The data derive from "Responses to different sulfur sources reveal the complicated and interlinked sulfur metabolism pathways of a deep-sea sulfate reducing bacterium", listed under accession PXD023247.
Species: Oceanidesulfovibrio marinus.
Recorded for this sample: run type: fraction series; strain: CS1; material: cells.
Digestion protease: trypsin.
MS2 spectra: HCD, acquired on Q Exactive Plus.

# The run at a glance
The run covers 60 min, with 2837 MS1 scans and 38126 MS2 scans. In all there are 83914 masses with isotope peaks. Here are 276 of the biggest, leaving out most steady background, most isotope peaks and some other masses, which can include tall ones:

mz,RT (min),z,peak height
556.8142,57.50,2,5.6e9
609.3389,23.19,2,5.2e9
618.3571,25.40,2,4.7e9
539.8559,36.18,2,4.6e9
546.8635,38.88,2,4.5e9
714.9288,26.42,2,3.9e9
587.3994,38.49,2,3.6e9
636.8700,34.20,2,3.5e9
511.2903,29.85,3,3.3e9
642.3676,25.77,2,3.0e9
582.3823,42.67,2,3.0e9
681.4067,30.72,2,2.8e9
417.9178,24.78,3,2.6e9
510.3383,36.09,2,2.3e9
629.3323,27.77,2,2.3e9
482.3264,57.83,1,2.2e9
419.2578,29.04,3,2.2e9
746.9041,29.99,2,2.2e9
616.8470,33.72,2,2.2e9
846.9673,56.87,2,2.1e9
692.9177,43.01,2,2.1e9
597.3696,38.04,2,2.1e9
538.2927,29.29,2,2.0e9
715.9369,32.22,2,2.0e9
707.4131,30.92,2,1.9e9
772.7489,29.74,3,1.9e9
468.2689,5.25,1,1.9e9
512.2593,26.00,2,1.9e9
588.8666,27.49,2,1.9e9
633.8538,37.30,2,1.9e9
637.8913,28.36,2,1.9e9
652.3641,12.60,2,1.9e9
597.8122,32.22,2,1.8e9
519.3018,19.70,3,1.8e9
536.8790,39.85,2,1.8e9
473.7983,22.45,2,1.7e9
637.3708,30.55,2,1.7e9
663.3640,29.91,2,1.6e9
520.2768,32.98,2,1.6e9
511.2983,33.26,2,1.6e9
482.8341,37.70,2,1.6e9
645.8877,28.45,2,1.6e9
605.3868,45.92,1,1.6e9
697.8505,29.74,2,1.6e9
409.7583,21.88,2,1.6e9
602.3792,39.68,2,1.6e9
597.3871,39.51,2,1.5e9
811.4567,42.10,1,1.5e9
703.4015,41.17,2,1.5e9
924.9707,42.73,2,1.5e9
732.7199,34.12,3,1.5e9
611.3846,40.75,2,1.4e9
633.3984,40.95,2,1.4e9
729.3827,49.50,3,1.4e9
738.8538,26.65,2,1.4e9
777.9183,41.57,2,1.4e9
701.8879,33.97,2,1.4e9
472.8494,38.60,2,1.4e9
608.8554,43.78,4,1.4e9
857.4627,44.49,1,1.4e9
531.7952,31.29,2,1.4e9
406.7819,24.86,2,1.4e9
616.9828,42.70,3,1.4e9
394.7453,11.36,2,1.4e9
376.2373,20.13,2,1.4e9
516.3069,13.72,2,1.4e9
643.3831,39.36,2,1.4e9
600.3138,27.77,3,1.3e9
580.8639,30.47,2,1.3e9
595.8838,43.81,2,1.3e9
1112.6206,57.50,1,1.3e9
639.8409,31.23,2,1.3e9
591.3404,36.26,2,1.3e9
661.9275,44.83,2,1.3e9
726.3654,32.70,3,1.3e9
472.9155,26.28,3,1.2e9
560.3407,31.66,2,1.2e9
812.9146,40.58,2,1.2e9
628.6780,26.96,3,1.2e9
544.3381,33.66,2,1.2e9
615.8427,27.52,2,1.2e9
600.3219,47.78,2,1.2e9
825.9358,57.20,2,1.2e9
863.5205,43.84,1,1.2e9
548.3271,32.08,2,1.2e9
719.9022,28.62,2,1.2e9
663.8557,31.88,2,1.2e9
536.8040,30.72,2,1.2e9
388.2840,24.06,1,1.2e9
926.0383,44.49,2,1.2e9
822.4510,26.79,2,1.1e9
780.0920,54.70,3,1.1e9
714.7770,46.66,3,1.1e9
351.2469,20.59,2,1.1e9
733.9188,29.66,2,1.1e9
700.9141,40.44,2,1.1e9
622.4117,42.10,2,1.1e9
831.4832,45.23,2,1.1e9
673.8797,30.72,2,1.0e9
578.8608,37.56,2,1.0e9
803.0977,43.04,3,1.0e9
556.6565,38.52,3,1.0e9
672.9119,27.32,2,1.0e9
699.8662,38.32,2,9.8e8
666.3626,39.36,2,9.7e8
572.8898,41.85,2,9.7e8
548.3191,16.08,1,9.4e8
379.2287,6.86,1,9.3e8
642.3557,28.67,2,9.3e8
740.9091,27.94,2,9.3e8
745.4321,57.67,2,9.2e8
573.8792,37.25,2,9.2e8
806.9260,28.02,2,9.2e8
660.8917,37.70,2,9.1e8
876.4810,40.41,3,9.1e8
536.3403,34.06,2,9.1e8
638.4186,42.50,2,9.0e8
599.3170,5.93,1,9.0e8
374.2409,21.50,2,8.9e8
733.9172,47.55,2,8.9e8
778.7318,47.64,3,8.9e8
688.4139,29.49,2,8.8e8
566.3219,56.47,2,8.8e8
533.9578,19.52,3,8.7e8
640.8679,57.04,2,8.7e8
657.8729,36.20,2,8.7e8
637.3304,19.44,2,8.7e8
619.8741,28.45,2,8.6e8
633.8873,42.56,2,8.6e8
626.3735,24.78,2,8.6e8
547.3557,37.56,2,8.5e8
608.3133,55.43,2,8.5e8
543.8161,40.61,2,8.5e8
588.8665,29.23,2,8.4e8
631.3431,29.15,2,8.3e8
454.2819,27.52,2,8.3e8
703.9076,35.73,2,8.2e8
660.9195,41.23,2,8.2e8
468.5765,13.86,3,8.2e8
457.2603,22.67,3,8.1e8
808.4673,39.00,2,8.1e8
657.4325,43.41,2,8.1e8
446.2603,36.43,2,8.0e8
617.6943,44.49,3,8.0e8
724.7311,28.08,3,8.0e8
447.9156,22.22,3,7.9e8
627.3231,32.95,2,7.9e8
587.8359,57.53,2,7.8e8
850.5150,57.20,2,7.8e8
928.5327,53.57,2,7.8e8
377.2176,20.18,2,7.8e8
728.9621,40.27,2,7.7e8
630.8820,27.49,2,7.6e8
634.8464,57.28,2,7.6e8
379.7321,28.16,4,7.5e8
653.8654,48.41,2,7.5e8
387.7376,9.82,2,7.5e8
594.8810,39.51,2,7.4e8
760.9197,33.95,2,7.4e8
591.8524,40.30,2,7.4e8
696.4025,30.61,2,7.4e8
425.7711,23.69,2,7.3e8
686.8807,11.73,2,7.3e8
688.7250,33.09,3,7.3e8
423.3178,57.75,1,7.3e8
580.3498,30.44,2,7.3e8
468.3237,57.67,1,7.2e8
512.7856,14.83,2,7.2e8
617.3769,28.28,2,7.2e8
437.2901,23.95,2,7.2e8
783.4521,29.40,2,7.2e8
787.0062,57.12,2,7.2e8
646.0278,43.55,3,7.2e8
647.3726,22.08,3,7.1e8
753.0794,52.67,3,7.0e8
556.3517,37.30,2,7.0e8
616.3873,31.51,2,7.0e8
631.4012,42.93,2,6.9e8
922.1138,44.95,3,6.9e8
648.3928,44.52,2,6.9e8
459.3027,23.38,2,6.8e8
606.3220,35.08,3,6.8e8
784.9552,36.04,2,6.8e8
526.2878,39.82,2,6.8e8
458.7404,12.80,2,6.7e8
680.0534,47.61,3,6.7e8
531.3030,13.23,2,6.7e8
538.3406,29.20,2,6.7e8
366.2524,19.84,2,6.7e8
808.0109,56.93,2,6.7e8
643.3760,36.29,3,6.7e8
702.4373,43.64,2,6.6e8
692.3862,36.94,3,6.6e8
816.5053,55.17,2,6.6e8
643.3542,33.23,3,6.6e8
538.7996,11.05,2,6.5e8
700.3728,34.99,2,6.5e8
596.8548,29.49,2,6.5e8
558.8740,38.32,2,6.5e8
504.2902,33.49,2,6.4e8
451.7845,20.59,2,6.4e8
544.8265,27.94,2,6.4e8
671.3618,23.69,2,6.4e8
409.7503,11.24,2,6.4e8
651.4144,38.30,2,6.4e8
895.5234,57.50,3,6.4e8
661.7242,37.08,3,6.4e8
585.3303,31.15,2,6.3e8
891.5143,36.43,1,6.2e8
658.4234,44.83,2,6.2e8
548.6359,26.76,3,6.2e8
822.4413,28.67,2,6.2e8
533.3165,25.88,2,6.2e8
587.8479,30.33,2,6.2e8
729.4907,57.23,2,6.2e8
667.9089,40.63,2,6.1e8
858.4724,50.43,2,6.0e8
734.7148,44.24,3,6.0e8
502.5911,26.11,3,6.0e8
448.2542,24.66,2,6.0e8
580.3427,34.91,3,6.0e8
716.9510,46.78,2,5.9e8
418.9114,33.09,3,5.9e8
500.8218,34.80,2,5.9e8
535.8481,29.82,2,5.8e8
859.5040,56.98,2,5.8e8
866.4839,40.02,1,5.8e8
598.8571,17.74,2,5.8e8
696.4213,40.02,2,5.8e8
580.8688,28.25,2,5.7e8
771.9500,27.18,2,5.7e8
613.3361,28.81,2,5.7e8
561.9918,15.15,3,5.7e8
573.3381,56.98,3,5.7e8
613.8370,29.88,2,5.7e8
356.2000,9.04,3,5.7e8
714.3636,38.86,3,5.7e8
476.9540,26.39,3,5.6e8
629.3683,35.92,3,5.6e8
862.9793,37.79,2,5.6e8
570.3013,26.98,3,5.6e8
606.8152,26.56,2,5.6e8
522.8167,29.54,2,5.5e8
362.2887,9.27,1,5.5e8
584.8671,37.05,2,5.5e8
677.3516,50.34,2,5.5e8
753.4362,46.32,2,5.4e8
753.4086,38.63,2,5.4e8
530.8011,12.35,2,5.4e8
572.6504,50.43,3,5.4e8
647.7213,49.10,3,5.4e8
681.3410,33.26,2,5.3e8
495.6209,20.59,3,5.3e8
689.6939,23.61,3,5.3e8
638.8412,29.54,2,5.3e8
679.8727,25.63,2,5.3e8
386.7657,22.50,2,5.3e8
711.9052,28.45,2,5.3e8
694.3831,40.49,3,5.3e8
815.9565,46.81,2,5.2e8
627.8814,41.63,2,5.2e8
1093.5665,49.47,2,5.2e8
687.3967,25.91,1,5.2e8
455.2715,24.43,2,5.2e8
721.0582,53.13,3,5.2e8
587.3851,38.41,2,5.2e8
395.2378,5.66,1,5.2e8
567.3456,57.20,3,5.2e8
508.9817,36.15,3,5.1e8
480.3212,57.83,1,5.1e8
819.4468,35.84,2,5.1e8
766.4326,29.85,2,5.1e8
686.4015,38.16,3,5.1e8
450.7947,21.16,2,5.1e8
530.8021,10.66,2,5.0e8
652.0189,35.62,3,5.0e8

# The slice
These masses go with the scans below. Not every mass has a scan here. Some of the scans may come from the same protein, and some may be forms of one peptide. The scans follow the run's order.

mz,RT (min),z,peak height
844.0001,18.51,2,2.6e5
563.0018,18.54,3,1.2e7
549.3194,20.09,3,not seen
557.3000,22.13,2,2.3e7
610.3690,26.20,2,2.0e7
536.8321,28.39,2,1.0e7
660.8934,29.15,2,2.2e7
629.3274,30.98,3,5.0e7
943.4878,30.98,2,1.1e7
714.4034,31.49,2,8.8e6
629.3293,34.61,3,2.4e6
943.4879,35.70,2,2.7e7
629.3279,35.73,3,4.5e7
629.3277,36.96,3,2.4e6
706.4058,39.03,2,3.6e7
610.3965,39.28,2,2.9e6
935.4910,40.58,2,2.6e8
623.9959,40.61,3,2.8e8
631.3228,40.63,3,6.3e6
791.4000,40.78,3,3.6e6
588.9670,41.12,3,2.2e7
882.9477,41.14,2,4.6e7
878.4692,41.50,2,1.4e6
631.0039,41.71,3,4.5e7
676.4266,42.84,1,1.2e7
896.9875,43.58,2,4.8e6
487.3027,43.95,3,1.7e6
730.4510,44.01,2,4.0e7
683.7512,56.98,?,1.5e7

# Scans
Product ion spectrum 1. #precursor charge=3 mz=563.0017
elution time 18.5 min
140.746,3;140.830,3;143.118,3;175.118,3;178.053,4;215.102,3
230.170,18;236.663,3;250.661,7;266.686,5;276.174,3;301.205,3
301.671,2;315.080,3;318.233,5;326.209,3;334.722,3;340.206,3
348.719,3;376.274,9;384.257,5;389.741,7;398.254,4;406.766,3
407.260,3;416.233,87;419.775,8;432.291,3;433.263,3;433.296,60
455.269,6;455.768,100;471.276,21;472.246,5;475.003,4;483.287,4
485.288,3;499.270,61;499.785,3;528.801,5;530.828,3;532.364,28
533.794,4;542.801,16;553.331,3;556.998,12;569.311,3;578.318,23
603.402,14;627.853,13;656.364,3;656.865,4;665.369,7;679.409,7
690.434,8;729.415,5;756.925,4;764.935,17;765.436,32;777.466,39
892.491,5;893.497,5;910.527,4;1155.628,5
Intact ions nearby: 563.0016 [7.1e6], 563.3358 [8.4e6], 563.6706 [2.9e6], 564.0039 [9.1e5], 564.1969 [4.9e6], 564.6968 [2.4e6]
Potential peptides:
* [TMT6plex]-NRPVVDSSAVGK[TMT6plex] | 99%
Source protein: Alpha-2-macroglobulin family protein (E8L03_03960, A0ABX6NE97)
Matched peaks: 376.274 (y1 +K[TMT6plex]), 433.296 (y2 +G), 532.364 (y3 +V), 266.686 (y3(2+)), 603.402 (y4 +A), 690.434 (y5 +S), 777.466 (y6 +S), 892.491 (y7 +D), 250.661 (b2(2+) +[TMT6plex]-NR), 348.719 (b4(2+) +PV), 398.254 (b5(2+) +V), 910.527 (b6 +D), 455.768 (b6(2+)), 542.801 (b8(2+) +SS), 1155.628 (b9 +A), 578.318 (b9(2+)), 627.853 (b10(2+) +V), 656.364 (b11(2+) +G), 483.287 (b2-NH3), 679.409 (b4-NH3), 340.206 (b4-NH3(2+)), 389.741 (b5-NH3(2+)), 893.497 (b6-NH3), 533.794 (b8-H2O(2+)), 569.311 (b9-H2O(2+)), 556.998 (p-H2O(3+)), 215.102 (int(VD)), 230.170 (whole tag), 656.865 (b11(2+) 13C)

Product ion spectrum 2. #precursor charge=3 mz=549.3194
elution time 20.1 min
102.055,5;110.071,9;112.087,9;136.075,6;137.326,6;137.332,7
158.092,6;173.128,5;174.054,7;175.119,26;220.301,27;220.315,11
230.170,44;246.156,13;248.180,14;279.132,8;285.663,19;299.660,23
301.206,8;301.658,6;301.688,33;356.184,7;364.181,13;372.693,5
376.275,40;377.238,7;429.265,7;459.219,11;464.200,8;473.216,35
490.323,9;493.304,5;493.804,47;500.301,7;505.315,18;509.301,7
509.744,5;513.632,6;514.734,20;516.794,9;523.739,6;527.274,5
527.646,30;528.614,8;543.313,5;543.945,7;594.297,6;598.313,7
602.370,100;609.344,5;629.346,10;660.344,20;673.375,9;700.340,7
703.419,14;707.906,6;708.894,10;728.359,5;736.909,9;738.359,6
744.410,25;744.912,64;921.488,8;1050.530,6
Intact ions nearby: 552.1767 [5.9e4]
Potential peptides:
* [TMT6plex]-AQAEK[TMT6plex]PPFSGR | 99%
Source protein: Alpha-2-macroglobulin family protein (E8L03_03960, A0ABX6NE97)
Matched peaks: 175.119 (y1 +R), 660.344 (y6), 509.301 (y7(2+) +K[TMT6plex]), 609.344 (y9(2+) +AE), 673.375 (y10(2+) +Q), 301.206 (b1 +[TMT6plex]-A), 429.265 (b2 +Q), 500.301 (b3 +A), 629.346 (b4 +E), 493.804 (b5(2+) +K[TMT6plex]), 707.906 (b9(2+)), 158.092 (y1-NH3), 543.313 (p-H2O(3+)), 102.055 (immonium E), 112.087 (immonium R-NH3), 230.170 (whole tag)

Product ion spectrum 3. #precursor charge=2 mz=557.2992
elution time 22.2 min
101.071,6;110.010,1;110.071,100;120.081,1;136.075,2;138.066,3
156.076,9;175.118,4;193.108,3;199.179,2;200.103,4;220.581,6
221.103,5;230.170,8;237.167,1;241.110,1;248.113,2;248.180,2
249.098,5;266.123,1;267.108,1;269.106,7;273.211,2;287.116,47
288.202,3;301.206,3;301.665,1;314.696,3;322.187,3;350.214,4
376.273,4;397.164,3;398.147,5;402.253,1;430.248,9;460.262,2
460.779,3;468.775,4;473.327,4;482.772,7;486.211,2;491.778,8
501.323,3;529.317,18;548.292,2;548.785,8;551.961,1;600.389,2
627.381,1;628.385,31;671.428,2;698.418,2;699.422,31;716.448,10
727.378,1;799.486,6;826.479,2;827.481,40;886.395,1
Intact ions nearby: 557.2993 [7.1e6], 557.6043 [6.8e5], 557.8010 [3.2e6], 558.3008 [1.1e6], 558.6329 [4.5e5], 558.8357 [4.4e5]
Potential peptides: not identified

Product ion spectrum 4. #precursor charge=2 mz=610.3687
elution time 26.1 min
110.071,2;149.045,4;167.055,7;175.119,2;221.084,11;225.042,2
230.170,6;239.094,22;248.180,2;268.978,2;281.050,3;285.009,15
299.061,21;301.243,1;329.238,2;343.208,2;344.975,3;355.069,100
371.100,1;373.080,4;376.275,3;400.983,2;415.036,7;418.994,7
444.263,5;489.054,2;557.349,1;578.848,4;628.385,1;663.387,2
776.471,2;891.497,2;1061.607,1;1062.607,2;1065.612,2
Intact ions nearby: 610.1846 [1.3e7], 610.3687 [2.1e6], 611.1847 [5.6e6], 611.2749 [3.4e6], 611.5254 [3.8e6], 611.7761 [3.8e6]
Potential peptides:
* [TMT6plex]-VDIASEK[TMT6plex] | 90%
Source protein: Alpha-2-macroglobulin family protein (E8L03_03960, A0ABX6NE97)
Matched peaks: 376.275 (y1 +K[TMT6plex]), 663.387 (y4 +ASE), 776.471 (y5 +I), 891.497 (y6 +D), 329.238 (b1 +[TMT6plex]-V), 444.263 (b2 +D), 557.349 (b3 +I), 628.385 (b4 +A), 301.243 (a1), 230.170 (whole tag)

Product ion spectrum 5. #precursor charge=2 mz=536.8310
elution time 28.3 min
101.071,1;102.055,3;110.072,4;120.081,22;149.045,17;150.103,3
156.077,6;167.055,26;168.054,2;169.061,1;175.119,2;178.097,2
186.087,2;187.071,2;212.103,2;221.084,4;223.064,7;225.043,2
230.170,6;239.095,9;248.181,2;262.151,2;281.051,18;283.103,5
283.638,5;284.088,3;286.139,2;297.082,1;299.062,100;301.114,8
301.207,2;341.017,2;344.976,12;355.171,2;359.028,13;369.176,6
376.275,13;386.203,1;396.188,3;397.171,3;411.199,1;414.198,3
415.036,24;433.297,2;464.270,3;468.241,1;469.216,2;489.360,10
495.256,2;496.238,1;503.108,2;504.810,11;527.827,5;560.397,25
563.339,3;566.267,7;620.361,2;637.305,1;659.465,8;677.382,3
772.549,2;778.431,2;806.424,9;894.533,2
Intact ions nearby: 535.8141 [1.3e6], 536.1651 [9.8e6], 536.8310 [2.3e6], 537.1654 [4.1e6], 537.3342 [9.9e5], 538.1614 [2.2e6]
Potential peptides:
* QGDLVALK[TMT6plex] | 99%
Source protein: Alpha-2-macroglobulin family protein (E8L03_03960, A0ABX6NE97)
Matched peaks: 376.275 (y1 +K[TMT6plex]), 489.360 (y2 +L), 560.397 (y3 +A), 659.465 (y4 +V), 772.549 (y5 +L), 186.087 (b2 +QG), 301.114 (b3 +D), 414.198 (b4 +L), 169.061 (b2-NH3), 283.103 (b3-H2O), 284.088 (b3-NH3), 396.188 (b4-H2O), 397.171 (b4-NH3), 495.256 (b5-H2O), 496.238 (b5-NH3), 101.071 (a1), 386.203 (a4), 527.827 (p-H2O(2+)), 286.139 (int(GDL)), 230.170 (whole tag)

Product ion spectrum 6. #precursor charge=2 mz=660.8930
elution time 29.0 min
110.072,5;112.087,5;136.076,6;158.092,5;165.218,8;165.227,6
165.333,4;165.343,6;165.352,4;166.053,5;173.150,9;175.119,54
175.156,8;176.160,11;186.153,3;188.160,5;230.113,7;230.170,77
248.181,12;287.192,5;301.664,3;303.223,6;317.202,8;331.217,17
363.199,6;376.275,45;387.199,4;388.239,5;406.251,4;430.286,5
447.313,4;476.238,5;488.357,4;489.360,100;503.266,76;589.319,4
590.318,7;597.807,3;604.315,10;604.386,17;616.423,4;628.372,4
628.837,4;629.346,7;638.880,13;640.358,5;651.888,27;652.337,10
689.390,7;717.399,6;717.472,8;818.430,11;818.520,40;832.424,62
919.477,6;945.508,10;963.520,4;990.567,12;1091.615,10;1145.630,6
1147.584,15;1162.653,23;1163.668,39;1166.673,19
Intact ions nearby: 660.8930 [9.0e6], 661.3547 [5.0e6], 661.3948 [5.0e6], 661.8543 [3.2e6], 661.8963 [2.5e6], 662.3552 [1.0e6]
Potential peptides:
* [TMT6plex]-TGDTIDLK[TMT6plex] | 99%
Source protein: Alpha-2-macroglobulin family protein (E8L03_03960, A0ABX6NE97)
Matched peaks: 376.275 (y1 +K[TMT6plex]), 489.360 (y2 +L), 604.386 (y3 +D), 717.472 (y4 +I), 818.520 (y5 +T), 990.567 (y7 +GD), 331.217 (b1 +[TMT6plex]-T), 388.239 (b2 +G), 503.266 (b3 +D), 604.315 (b4 +T), 717.399 (b5 +I), 832.424 (b6 +D), 945.508 (b7 +L), 303.223 (a1), 651.888 (p-H2O(2+)), 230.170 (whole tag)
Likely interfering peptide: [TMT6plex]-SLC[Carbamidomethyl]VETLDR (2+), giving 175.119 (y1), 430.286 (b2), 590.318 (b3), 818.430 (b5), 919.477 (b6), 1147.584 (b8)

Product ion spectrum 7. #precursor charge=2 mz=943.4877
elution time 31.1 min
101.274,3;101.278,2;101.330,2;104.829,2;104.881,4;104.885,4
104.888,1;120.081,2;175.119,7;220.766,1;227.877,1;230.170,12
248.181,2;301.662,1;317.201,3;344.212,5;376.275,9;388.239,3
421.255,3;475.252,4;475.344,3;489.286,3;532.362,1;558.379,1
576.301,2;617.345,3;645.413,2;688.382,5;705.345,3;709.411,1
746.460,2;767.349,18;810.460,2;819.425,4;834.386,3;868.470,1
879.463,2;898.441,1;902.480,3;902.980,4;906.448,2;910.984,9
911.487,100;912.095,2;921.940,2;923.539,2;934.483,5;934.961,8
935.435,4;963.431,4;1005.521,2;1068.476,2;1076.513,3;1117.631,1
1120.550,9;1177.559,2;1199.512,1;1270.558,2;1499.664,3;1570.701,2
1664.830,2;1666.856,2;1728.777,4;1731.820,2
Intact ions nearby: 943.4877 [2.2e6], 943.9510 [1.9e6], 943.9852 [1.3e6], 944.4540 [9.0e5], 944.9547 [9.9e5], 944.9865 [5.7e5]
Potential peptides:
* [TMT6plex]-NMTEEEITSM[Oxidation]VK[TMT6plex] | 99%
Source protein: Transcriptional regulator (DQK91_08620, A0A6P1ZL39)
Matched peaks: 376.275 (y1 +K[TMT6plex]), 475.344 (y2 +V), 709.411 (y4 +SM[Oxidation]), 810.460 (y5 +T), 923.539 (y6 +I), 344.212 (b1 +[TMT6plex]-N), 475.252 (b2 +M), 576.301 (b3 +T), 705.345 (b4 +E), 834.386 (b5 +E), 963.431 (b6 +E), 1076.513 (b7 +I), 1177.559 (b8 +T), 558.379 (y3-CH4SO), 645.413 (y4-CH4SO), 746.460 (y5-CH4SO), 1117.631 (y8-CH4SO), 935.435 (a6), 911.487 (p-CH4SO(2+)), 934.483 (p-H2O(2+)), 230.170 (whole tag)

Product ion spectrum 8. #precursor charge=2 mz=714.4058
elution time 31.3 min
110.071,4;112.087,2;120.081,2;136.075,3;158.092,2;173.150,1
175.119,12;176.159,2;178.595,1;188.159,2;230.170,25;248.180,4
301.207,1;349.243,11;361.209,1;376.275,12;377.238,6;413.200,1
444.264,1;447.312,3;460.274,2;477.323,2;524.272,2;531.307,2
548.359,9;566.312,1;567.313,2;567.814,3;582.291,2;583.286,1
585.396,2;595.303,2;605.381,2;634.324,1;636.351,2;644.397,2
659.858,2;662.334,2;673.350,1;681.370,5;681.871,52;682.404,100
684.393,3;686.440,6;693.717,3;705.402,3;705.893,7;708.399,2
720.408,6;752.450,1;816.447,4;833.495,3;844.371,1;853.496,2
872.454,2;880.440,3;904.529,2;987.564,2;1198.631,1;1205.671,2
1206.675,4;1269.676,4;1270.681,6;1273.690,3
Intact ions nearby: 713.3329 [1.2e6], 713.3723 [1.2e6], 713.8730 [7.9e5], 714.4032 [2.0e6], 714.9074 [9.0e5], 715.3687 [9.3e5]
Potential peptides:
* [TMT6plex]-FM[Oxidation]AIGDTAK[TMT6plex] | 99%
Source protein: Alpha-2-macroglobulin family protein (E8L03_03960, A0ABX6NE97)
Matched peaks: 376.275 (y1 +K[TMT6plex]), 447.312 (y2 +A), 548.359 (y3 +T), 720.408 (y5 +GD), 833.495 (y6 +I), 904.529 (y7 +A), 377.238 (b1 +[TMT6plex]-F), 524.272 (b2 +M[Oxidation]), 708.399 (b4 +AI), 880.440 (b6 +GD), 987.564 (y8-CH4SO), 460.274 (b2-CH4SO), 644.397 (b4-CH4SO), 816.447 (b6-CH4SO), 349.243 (a1), 567.313 (a3), 682.404 (p-CH4SO(2+)), 705.893 (p-NH3(2+)), 120.081 (immonium F), 230.170 (whole tag)

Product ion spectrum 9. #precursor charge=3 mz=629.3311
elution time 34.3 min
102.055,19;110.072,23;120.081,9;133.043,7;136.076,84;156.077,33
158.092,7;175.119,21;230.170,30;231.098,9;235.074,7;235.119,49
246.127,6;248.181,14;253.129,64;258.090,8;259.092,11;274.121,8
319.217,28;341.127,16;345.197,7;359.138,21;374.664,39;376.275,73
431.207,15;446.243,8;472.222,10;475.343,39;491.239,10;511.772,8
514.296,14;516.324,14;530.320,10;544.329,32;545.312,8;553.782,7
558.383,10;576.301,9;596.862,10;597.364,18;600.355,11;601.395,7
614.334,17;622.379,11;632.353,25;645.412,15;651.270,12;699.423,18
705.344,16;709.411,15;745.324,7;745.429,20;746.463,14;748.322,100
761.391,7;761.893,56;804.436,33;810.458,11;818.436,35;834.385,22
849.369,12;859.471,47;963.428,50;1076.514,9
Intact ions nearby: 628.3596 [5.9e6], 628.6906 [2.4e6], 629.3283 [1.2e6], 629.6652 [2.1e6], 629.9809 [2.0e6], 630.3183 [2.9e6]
The same neutral mass as scan 7, in a different charge state, but 3 min later. Recurring here: scan 7's b4, b5, b6, b7, y1, y2, y4 and y5.
Potential peptides:
* [TMT6plex]-NMTEEEITSM[Oxidation]VK[TMT6plex] | 90%
Source protein: Transcriptional regulator (DQK91_08620, A0A6P1ZL39)
Matched peaks: 376.275 (y1 +K[TMT6plex]), 475.343 (y2 +V), 622.379 (y3 +M[Oxidation]), 709.411 (y4 +S), 810.458 (y5 +T), 576.301 (b3 +[TMT6plex]-NMT), 705.344 (b4 +E), 834.385 (b5 +E), 963.428 (b6 +E), 1076.514 (b7 +I), 558.383 (y3-CH4SO), 645.412 (y4-CH4SO), 746.463 (y5-CH4SO), 102.055 (immonium E), 230.170 (whole tag)

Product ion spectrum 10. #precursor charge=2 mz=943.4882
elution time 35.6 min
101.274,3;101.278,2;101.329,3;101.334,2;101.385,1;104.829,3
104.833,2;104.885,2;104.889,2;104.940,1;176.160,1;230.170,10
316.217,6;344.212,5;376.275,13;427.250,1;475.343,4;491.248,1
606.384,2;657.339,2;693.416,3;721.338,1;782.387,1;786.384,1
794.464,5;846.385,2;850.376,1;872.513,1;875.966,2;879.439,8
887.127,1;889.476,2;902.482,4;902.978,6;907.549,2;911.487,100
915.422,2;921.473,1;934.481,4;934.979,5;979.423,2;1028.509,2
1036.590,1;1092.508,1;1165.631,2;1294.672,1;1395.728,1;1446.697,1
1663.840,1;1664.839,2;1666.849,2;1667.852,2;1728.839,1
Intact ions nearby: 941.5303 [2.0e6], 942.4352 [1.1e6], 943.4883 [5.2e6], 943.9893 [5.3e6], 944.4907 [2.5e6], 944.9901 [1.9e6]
Same precursor as scan 7, but 5 min later. A modification may sit on another residue here, which would move the fragments between the two sites. Recurring here: scan 7's b1, y1 and y2.
Potential peptides:
* [TMT6plex]-NM[Oxidation]TEEEITSMVK[TMT6plex] | 99%
Source protein: Transcriptional regulator (DQK91_08620, A0A6P1ZL39)
Matched peaks: 376.275 (y1 +K[TMT6plex]), 475.343 (y2 +V), 606.384 (y3 +M), 693.416 (y4 +S), 794.464 (y5 +T), 907.549 (y6 +I), 1036.590 (y7 +E), 1165.631 (y8 +E), 1294.672 (y9 +E), 1395.728 (y10 +T), 344.212 (b1 +[TMT6plex]-N), 491.248 (b2 +M[Oxidation]), 721.338 (b4 +TE), 850.376 (b5 +E), 979.423 (b6 +E), 1092.508 (b7 +I), 427.250 (b2-CH4SO), 657.339 (b4-CH4SO), 786.384 (b5-CH4SO), 915.422 (b6-CH4SO), 1028.509 (b7-CH4SO), 1446.697 (b11-CH4SO), 316.217 (a1), 911.487 (p-CH4SO(2+)), 934.481 (p-H2O(2+)), 934.979 (p-NH3(2+)), 230.170 (whole tag)

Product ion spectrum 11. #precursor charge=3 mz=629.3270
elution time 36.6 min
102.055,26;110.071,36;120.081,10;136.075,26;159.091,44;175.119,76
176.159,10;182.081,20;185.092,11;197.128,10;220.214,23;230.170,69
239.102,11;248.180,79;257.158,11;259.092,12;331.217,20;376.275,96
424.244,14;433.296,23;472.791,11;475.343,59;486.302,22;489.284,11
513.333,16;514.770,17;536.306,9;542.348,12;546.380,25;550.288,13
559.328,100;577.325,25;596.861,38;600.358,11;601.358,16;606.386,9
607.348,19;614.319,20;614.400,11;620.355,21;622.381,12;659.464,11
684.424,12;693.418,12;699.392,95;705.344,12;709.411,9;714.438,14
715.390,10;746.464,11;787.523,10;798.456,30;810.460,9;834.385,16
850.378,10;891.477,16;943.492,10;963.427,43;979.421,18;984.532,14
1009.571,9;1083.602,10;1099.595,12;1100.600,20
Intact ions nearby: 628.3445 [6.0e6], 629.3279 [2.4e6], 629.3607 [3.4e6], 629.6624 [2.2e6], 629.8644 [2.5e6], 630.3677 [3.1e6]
Same neutral mass as scan 7, at another charge, but 6 min later. The peaks in common include that scan's b4, b5, b6, y1, y2, y4 and y5.
Potential peptides:
* [TMT6plex]-NMTEEEITSM[Oxidation]VK[TMT6plex] | 99%
Source protein: Transcriptional regulator (DQK91_08620, A0A6P1ZL39)
Matched peaks: 376.275 (y1 +K[TMT6plex]), 475.343 (y2 +V), 622.381 (y3 +M[Oxidation]), 709.411 (y4 +S), 810.460 (y5 +T), 705.344 (b4), 834.385 (b5 +E), 963.427 (b6 +E), 746.464 (y5-CH4SO), 102.055 (immonium E), 230.170 (whole tag)
Likely interfering peptide: [TMT6plex]-TLDAPAWVR (2+), giving 175.119 (y1), 559.328 (b3), 699.392 (y6), 798.456 (b6), 984.532 (b7), 1083.602 (b8)

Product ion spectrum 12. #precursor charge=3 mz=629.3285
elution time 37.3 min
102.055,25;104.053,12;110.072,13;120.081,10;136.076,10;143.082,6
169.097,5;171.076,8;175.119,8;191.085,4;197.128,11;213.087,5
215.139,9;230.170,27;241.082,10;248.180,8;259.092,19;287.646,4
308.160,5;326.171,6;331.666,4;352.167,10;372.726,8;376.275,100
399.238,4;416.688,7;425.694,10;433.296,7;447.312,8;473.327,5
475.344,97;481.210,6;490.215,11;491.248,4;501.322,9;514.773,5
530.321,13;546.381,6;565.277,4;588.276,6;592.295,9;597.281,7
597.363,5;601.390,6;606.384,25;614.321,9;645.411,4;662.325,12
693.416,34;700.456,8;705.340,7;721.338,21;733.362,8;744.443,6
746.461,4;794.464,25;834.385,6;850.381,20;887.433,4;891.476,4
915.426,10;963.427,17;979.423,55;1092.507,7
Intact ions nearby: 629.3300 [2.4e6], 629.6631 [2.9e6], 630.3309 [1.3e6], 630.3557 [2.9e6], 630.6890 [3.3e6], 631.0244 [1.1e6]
Same neutral mass as scan 10, at another charge, but 2 min later. Recurring here: scan 10's b5, b6, b7, y1, y2, y3, y4 and y5.
Potential peptides:
* [TMT6plex]-NM[Oxidation]TEEEITSMVK[TMT6plex] | 99%
Source protein: Transcriptional regulator (DQK91_08620, A0A6P1ZL39)
Matched peaks: 376.275 (y1 +K[TMT6plex]), 475.344 (y2 +V), 606.384 (y3 +M), 693.416 (y4 +S), 794.464 (y5 +T), 491.248 (b2 +[TMT6plex]-NM[Oxidation]), 592.295 (b3 +T), 721.338 (b4 +E), 850.381 (b5 +E), 979.423 (b6 +E), 1092.507 (b7 +I), 915.426 (b6-CH4SO), 197.128 (int(IT-H2O)), 215.139 (int(IT)), 241.082 (int(EE-H2O)), 259.092 (int(EE)), 102.055 (immonium E), 104.053 (immonium M), 230.170 (whole tag)

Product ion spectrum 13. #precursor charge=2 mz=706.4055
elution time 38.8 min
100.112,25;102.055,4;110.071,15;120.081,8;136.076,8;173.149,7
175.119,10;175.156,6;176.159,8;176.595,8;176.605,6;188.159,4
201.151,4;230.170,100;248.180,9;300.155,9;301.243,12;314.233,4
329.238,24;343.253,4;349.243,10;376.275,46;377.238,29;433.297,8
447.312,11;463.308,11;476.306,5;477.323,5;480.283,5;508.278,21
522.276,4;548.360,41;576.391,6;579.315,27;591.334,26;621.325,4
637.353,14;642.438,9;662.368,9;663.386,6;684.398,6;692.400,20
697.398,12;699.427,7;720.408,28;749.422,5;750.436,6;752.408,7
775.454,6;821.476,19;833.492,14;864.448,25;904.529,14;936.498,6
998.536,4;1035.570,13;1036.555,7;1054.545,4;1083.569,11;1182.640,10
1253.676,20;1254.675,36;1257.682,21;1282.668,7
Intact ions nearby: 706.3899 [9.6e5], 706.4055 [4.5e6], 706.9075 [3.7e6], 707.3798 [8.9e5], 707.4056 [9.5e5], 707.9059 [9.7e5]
Compared with scan 8, this peptide measures about 16.00 Da lighter. Shared peaks include that scan's b1, y1, y2, y3, y5, y6 and y7. Moved by the same mass: scan 8's b2 to 508.278, b4 to 692.400, b6 to 864.448.
Potential peptides:
* [TMT6plex]-FMAIGDTAK[TMT6plex] | 99%
Source protein: Alpha-2-macroglobulin family protein (E8L03_03960, A0ABX6NE97)
Matched peaks: 376.275 (y1 +K[TMT6plex]), 447.312 (y2 +A), 548.360 (y3 +T), 663.386 (y4 +D), 720.408 (y5 +G), 833.492 (y6 +I), 904.529 (y7 +A), 1035.570 (y8 +M), 377.238 (b1 +[TMT6plex]-F), 508.278 (b2 +M), 579.315 (b3 +A), 692.400 (b4 +I), 749.422 (b5 +G), 864.448 (b6 +D), 349.243 (a1), 480.283 (a2), 697.398 (p-H2O(2+)), 120.081 (immonium F), 230.170 (whole tag)

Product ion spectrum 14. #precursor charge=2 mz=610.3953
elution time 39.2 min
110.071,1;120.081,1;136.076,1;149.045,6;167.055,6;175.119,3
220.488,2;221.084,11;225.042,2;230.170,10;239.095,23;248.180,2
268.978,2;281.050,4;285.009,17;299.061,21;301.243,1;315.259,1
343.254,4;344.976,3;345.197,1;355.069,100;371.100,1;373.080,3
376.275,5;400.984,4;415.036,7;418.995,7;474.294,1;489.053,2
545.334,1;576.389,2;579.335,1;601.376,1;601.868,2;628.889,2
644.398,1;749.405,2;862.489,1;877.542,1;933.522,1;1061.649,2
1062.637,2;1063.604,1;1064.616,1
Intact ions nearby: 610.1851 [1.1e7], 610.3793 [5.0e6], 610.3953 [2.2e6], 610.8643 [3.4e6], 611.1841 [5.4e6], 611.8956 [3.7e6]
Potential peptides:
* [TMT6plex]-LMAVTVK[TMT6plex] | 90%
Source protein: Alpha-2-macroglobulin family protein (E8L03_03960, A0ABX6NE97)
Matched peaks: 376.275 (y1 +K[TMT6plex]), 576.389 (y3 +TV), 877.542 (y6 +MAV), 343.254 (b1 +[TMT6plex]-L), 474.294 (b2 +M), 545.334 (b3 +A), 644.398 (b4 +V), 315.259 (a1), 230.170 (whole tag)

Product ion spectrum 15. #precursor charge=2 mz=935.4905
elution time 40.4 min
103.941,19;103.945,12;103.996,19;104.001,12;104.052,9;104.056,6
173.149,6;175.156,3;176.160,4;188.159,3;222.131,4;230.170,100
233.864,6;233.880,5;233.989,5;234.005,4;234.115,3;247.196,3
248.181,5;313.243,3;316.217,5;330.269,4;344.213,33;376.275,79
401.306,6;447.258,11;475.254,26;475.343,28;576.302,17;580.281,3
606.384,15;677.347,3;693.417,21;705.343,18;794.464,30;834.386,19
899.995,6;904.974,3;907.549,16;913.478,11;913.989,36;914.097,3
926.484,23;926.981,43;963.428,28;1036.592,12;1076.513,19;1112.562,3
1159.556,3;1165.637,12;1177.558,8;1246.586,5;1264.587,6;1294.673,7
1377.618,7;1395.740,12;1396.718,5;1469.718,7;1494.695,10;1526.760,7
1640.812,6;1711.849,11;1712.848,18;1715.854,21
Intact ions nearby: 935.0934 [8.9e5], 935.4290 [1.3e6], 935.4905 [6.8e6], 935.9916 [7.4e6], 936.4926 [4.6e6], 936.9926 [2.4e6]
Relative to scan 11, this peptide measures about 15.99 Da lighter. Recurring here: that scan's b4, b5, b6, y1 and y2. Moved by the same mass: that scan's y3 to 606.384, y4 to 693.417, y5 to 794.464.
Potential peptides:
* [TMT6plex]-NMTEEEITSMVK[TMT6plex] | 99%
Source protein: Transcriptional regulator (DQK91_08620, A0A6P1ZL39)
Matched peaks: 376.275 (y1 +K[TMT6plex]), 475.343 (y2 +V), 606.384 (y3 +M), 693.417 (y4 +S), 794.464 (y5 +T), 907.549 (y6 +I), 1036.592 (y7 +E), 1165.637 (y8 +E), 1294.673 (y9 +E), 1526.760 (y11 +MT), 344.213 (b1 +[TMT6plex]-N), 475.254 (b2 +M), 576.302 (b3 +T), 705.343 (b4 +E), 834.386 (b5 +E), 963.428 (b6 +E), 1076.513 (b7 +I), 1177.558 (b8 +T), 1264.587 (b9 +S), 1494.695 (b11 +MV), 1159.556 (b8-H2O), 1246.586 (b9-H2O), 1377.618 (b10-H2O), 316.217 (a1), 447.258 (a2), 677.347 (a4), 926.484 (p-H2O(2+)), 926.981 (p-NH3(2+)), 104.052 (immonium M), 230.170 (whole tag)

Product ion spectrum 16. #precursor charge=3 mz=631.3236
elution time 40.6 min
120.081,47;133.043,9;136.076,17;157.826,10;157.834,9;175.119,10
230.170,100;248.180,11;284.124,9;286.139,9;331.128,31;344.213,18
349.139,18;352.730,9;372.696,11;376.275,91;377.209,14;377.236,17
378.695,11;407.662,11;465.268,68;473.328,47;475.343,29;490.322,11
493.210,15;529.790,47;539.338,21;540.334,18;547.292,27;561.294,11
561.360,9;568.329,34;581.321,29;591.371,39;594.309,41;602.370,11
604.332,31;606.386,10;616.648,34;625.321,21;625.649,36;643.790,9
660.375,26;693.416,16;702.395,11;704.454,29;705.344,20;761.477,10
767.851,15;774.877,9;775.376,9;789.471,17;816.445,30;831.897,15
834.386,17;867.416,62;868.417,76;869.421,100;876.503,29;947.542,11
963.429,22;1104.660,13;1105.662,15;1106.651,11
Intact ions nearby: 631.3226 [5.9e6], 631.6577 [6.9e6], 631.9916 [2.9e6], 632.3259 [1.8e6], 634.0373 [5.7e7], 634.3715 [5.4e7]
Potential peptides: not identified

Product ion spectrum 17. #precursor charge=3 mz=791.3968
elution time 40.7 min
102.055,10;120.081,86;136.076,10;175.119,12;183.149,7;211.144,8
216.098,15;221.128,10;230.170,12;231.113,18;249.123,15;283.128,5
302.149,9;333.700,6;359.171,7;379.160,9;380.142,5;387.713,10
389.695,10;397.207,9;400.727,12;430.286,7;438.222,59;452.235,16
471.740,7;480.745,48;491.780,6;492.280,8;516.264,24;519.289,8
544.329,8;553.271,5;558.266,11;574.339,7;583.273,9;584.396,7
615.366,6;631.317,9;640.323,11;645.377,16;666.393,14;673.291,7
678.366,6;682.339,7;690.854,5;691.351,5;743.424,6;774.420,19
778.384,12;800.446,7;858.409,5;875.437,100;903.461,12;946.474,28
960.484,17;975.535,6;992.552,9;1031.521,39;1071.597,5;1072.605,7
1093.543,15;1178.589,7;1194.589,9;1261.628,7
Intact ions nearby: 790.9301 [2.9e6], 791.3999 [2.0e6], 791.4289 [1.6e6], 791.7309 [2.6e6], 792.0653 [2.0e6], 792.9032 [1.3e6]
Potential peptides:
* [TMT6plex]-TVGSAEEGAFTFAPPQAGSYR | 99%
Source protein: Alpha-2-macroglobulin family protein (E8L03_03960, A0ABX6NE97)
Matched peaks: 175.119 (y1 +R), 553.271 (y5), 778.384 (y7 +PQ), 389.695 (y7(2+)), 875.437 (y8 +P), 438.222 (y8(2+)), 946.474 (y9 +A), 1093.543 (y10 +F), 1194.589 (y11 +T), 430.286 (b2 +[TMT6plex]-TV), 574.339 (b4 +GS), 645.377 (b5 +A), 774.420 (b6 +E), 903.461 (b7 +E), 960.484 (b8 +G), 1031.521 (b9 +A), 1178.589 (b10 +F), 858.409 (y8-NH3), 1261.628 (b11-H2O), 216.098 (int(GSA)), 221.128 (int(FT-CO)), 231.113 (int(FT-H2O)), 249.123 (int(FT)), 379.160 (int(AGSY)), 102.055 (immonium E), 120.081 (immonium F), 136.076 (immonium Y), 230.170 (whole tag)

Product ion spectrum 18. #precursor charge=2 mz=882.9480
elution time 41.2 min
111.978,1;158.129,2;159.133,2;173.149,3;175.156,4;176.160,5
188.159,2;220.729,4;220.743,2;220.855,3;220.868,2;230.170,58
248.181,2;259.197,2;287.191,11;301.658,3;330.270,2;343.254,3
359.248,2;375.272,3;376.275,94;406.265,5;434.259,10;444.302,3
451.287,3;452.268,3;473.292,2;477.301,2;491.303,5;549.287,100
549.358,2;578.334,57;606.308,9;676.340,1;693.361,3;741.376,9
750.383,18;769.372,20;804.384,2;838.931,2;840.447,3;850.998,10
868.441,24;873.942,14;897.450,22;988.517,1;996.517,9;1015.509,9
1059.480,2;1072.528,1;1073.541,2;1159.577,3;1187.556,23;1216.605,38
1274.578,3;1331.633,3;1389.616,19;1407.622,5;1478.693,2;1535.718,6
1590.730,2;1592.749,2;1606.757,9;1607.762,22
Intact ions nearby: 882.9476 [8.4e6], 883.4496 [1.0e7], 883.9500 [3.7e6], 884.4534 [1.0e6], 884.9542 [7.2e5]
Potential peptides:
* [TMT6plex]-GFDGYVFGDSDK[TMT6plex] | 99%
Source protein: Alpha-2-macroglobulin family protein (E8L03_03960, A0ABX6NE97)
Matched peaks: 376.275 (y1 +K[TMT6plex]), 491.303 (y2 +D), 578.334 (y3 +S), 693.361 (y4 +D), 750.383 (y5 +G), 897.450 (y6 +F), 996.517 (y7 +V), 1159.577 (y8 +Y), 1216.605 (y9 +G), 1331.633 (y10 +D), 1478.693 (y11 +F), 287.191 (b1 +[TMT6plex]-G), 434.259 (b2 +F), 549.287 (b3 +D), 606.308 (b4 +G), 769.372 (b5 +Y), 868.441 (b6 +V), 1015.509 (b7 +F), 1072.528 (b8 +G), 1187.556 (b9 +D), 1274.578 (b10 +S), 1389.616 (b11 +D), 359.248 (y1-NH3), 473.292 (y2-H2O), 676.340 (y4-NH3), 259.197 (a1), 406.265 (a2), 741.376 (a5), 840.447 (a6), 873.942 (p-H2O(2+)), 230.170 (whole tag)

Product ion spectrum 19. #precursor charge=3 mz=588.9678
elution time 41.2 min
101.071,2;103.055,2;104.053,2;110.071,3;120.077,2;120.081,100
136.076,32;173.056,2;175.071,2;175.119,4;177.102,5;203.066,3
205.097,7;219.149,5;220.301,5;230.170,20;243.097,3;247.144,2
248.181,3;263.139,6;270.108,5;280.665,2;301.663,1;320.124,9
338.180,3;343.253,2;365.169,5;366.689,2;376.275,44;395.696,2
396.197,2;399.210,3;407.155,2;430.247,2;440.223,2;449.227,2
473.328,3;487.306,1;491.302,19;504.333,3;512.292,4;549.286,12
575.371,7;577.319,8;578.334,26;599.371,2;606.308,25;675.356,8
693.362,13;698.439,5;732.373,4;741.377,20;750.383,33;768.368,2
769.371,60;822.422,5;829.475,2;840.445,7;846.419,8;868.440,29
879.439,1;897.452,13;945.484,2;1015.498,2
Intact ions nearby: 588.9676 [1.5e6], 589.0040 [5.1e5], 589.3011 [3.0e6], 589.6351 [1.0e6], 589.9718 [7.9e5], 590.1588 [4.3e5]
Same neutral mass as scan 18, at another charge and at about the same time. The peaks in common include that scan's b5, b6, y1, y2, y3, y4, y5 and y6.
Potential peptides:
* [TMT6plex]-GFDGYVFGDSDK[TMT6plex] | 99%
Source protein: Alpha-2-macroglobulin family protein (E8L03_03960, A0ABX6NE97)
Matched peaks: 376.275 (y1 +K[TMT6plex]), 491.302 (y2 +D), 578.334 (y3 +S), 693.362 (y4 +D), 750.383 (y5 +G), 897.452 (y6 +F), 449.227 (y6(2+)), 549.286 (b3 +[TMT6plex]-GFD), 606.308 (b4 +G), 769.371 (b5 +Y), 868.440 (b6 +V), 280.665 (y3-H2O(2+)), 675.356 (y4-H2O), 338.180 (y4-H2O(2+)), 732.373 (y5-H2O), 366.689 (y5-H2O(2+)), 879.439 (y6-H2O), 440.223 (y6-H2O(2+)), 741.377 (a5), 840.445 (a6), 173.056 (int(DG)), 175.071 (int(DS-CO)), 177.102 (int(FG-CO)), 203.066 (int(DS)), 205.097 (int(FG)), 219.149 (int(VF-CO)), 247.144 (int(VF)), 263.139 (int(YV)), 320.124 (int(FDG)), 407.155 (int(FGDS)), 120.081 (immonium F), 136.076 (immonium Y), 230.170 (whole tag)

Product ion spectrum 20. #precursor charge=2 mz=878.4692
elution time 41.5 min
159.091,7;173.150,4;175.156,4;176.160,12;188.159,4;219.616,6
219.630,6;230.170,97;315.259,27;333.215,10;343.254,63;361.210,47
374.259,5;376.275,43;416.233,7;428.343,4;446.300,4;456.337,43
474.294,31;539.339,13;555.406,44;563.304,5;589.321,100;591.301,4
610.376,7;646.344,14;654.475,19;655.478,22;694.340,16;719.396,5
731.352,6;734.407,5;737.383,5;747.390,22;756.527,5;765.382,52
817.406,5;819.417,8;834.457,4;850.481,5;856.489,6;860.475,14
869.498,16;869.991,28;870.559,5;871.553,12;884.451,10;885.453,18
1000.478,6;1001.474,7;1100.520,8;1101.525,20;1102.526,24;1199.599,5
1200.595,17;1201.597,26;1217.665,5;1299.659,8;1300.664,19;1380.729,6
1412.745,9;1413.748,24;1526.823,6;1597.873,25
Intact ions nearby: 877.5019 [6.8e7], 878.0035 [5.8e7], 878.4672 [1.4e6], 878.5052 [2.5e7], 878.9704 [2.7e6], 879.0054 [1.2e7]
Potential peptides: none found

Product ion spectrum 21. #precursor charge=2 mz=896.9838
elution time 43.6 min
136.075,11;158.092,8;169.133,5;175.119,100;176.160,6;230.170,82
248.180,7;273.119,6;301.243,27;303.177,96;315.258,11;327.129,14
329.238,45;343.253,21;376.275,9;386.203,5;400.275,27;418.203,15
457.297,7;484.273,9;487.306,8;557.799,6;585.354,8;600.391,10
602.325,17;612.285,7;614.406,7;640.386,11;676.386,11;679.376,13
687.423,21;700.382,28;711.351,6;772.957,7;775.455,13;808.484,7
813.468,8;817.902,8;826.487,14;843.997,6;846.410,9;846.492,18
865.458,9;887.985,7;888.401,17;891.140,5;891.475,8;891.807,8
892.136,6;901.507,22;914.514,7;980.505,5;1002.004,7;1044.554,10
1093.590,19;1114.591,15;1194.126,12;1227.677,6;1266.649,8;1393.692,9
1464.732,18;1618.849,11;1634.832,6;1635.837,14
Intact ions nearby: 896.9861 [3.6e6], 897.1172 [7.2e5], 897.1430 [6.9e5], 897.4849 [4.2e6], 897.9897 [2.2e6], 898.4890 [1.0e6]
Potential peptides:
* [TMT6plex]-VAGQDLTAELYLDR | 99%
Source protein: Alpha-2-macroglobulin family protein (E8L03_03960, A0ABX6NE97)
Matched peaks: 175.119 (y1 +R), 679.376 (y5), 980.505 (y8 +TAE), 1093.590 (y9 +L), 1393.692 (y12 +GQD), 1464.732 (y13 +A), 329.238 (b1 +[TMT6plex]-V), 400.275 (b2 +A), 457.297 (b3 +G), 585.354 (b4 +Q), 700.382 (b5 +D), 813.468 (b6 +L), 914.514 (b7 +T), 1114.591 (b9 +AE), 1227.677 (b10 +L), 1618.849 (b13 +YLD), 158.092 (y1-NH3), 273.119 (y2-NH3), 386.203 (y3-NH3), 301.243 (a1), 887.985 (p-H2O(2+)), 136.075 (immonium Y), 230.170 (whole tag)

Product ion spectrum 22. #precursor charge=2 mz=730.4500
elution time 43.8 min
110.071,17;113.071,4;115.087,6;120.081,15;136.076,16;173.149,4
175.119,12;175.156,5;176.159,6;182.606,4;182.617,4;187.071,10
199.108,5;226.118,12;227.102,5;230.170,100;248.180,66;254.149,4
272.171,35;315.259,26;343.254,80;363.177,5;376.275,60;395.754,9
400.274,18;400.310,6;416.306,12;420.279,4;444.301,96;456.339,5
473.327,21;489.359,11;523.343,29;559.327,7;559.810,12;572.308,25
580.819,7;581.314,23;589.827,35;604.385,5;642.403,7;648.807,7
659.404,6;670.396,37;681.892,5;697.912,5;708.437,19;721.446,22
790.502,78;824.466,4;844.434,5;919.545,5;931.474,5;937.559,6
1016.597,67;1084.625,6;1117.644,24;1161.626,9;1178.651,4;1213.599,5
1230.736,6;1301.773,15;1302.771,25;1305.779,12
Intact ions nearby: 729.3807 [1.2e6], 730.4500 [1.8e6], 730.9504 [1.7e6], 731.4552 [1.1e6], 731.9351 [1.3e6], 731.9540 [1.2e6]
Potential peptides:
* [TMT6plex]-LTPEPGIFK[TMT6plex] | 99%
Source protein: Alpha-2-macroglobulin family protein (E8L03_03960, A0ABX6NE97)
Matched peaks: 376.275 (y1 +K[TMT6plex]), 523.343 (y2 +F), 790.502 (y5 +PGI), 395.754 (y5(2+)), 919.545 (y6 +E), 1016.597 (y7 +P), 1117.644 (y8 +T), 559.327 (y8(2+)), 343.254 (b1 +[TMT6plex]-L), 444.301 (b2 +T), 670.396 (b4 +PE), 824.466 (b6 +PG), 937.559 (b7 +I), 1084.625 (b8 +F), 315.259 (a1), 416.306 (a2), 642.403 (a4), 721.446 (p-H2O(2+)), 199.108 (int(TP)), 227.102 (int(PE)), 120.081 (immonium F), 230.170 (whole tag)

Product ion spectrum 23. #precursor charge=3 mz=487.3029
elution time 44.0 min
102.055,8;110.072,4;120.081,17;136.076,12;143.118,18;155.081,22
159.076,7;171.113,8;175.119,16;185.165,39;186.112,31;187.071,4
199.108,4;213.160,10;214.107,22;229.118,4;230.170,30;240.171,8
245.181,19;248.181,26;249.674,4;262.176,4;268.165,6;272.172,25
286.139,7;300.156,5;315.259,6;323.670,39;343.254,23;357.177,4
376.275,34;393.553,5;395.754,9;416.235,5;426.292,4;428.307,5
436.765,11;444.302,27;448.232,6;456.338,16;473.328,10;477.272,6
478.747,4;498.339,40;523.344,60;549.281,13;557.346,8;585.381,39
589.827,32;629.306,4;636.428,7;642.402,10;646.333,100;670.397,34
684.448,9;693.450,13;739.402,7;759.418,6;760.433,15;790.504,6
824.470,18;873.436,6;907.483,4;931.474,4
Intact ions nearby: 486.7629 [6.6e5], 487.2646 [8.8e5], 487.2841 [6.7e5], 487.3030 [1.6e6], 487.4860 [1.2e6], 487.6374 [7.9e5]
The same neutral mass as scan 22, at another charge and at about the same time. The peaks in common include scan 22's b1, b2, b4, b6, y1, y2, y5 and y5(2+).
Potential peptides:
* [TMT6plex]-LTPEPGIFK[TMT6plex] | 99%
Source protein: Alpha-2-macroglobulin family protein (E8L03_03960, A0ABX6NE97)
Matched peaks: 376.275 (y1 +K[TMT6plex]), 523.344 (y2 +F), 262.176 (y2(2+)), 636.428 (y3 +I), 693.450 (y4 +G), 790.504 (y5 +P), 395.754 (y5(2+)), 343.254 (b1 +[TMT6plex]-L), 444.302 (b2 +T), 670.397 (b4 +PE), 824.470 (b6 +PG), 426.292 (b2-H2O), 315.259 (a1), 642.402 (a4), 268.165 (int(PGI)), 102.055 (immonium E), 120.081 (immonium F), 230.170 (whole tag)

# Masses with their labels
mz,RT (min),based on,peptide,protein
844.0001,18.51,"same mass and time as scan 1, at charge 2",[TMT6plex]-NRPVVDSSAVGK[TMT6plex],Alpha-2-macroglobulin family protein (A0ABX6NE97)
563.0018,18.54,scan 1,[TMT6plex]-NRPVVDSSAVGK[TMT6plex],Alpha-2-macroglobulin family protein (A0ABX6NE97)
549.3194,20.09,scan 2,[TMT6plex]-AQAEK[TMT6plex]PPFSGR,Alpha-2-macroglobulin family protein (A0ABX6NE97)
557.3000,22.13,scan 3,unlabelled,-
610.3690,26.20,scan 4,[TMT6plex]-VDIASEK[TMT6plex],Alpha-2-macroglobulin family protein (A0ABX6NE97)
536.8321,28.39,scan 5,QGDLVALK[TMT6plex],Alpha-2-macroglobulin family protein (A0ABX6NE97)
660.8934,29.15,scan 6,[TMT6plex]-TGDTIDLK[TMT6plex],Alpha-2-macroglobulin family protein (A0ABX6NE97)
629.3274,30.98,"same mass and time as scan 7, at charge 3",[TMT6plex]-NMTEEEITSM[Oxidation]VK[TMT6plex],Transcriptional regulator (A0A6P1ZL39)
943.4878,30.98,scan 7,[TMT6plex]-NMTEEEITSM[Oxidation]VK[TMT6plex],Transcriptional regulator (A0A6P1ZL39)
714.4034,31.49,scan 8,[TMT6plex]-FM[Oxidation]AIGDTAK[TMT6plex],Alpha-2-macroglobulin family protein (A0ABX6NE97)
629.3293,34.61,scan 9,[TMT6plex]-NMTEEEITSM[Oxidation]VK[TMT6plex],Transcriptional regulator (A0A6P1ZL39)
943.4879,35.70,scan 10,[TMT6plex]-NM[Oxidation]TEEEITSMVK[TMT6plex],Transcriptional regulator (A0A6P1ZL39)
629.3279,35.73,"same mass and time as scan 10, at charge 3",[TMT6plex]-NM[Oxidation]TEEEITSMVK[TMT6plex],Transcriptional regulator (A0A6P1ZL39)
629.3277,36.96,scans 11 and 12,[TMT6plex]-NM[Oxidation]TEEEITSMVK[TMT6plex],Transcriptional regulator (A0A6P1ZL39)
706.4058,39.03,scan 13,[TMT6plex]-FMAIGDTAK[TMT6plex],Alpha-2-macroglobulin family protein (A0ABX6NE97)
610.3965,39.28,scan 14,[TMT6plex]-LMAVTVK[TMT6plex],Alpha-2-macroglobulin family protein (A0ABX6NE97)
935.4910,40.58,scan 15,[TMT6plex]-NMTEEEITSMVK[TMT6plex],Transcriptional regulator (A0A6P1ZL39)
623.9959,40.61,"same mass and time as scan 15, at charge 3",[TMT6plex]-NMTEEEITSMVK[TMT6plex],Transcriptional regulator (A0A6P1ZL39)
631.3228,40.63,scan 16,unlabelled,-
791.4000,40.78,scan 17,[TMT6plex]-TVGSAEEGAFTFAPPQAGSYR,Alpha-2-macroglobulin family protein (A0ABX6NE97)
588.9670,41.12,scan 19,[TMT6plex]-GFDGYVFGDSDK[TMT6plex],Alpha-2-macroglobulin family protein (A0ABX6NE97)
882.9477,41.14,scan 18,[TMT6plex]-GFDGYVFGDSDK[TMT6plex],Alpha-2-macroglobulin family protein (A0ABX6NE97)
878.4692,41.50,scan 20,unlabelled,-
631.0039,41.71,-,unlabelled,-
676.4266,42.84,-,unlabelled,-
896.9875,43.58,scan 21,[TMT6plex]-VAGQDLTAELYLDR,Alpha-2-macroglobulin family protein (A0ABX6NE97)
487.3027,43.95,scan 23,[TMT6plex]-LTPEPGIFK[TMT6plex],Alpha-2-macroglobulin family protein (A0ABX6NE97)
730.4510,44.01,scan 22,[TMT6plex]-LTPEPGIFK[TMT6plex],Alpha-2-macroglobulin family protein (A0ABX6NE97)
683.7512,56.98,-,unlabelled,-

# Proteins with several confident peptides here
- Scans 1, 2, 4, 5, 6, 8, 13, 14, 17, 18, 19, 21, 22 and 23: 11 peptides of Alpha-2-macroglobulin family protein (E8L03_03960, A0ABX6NE97). These scans cover residues 89-100, 102-110, 709-715, 758-769, 866-879, 907-927, 1191-1197, 1223-1231, 1615-1625, 1701-1708 and 1712-1719 of its 1882 residues.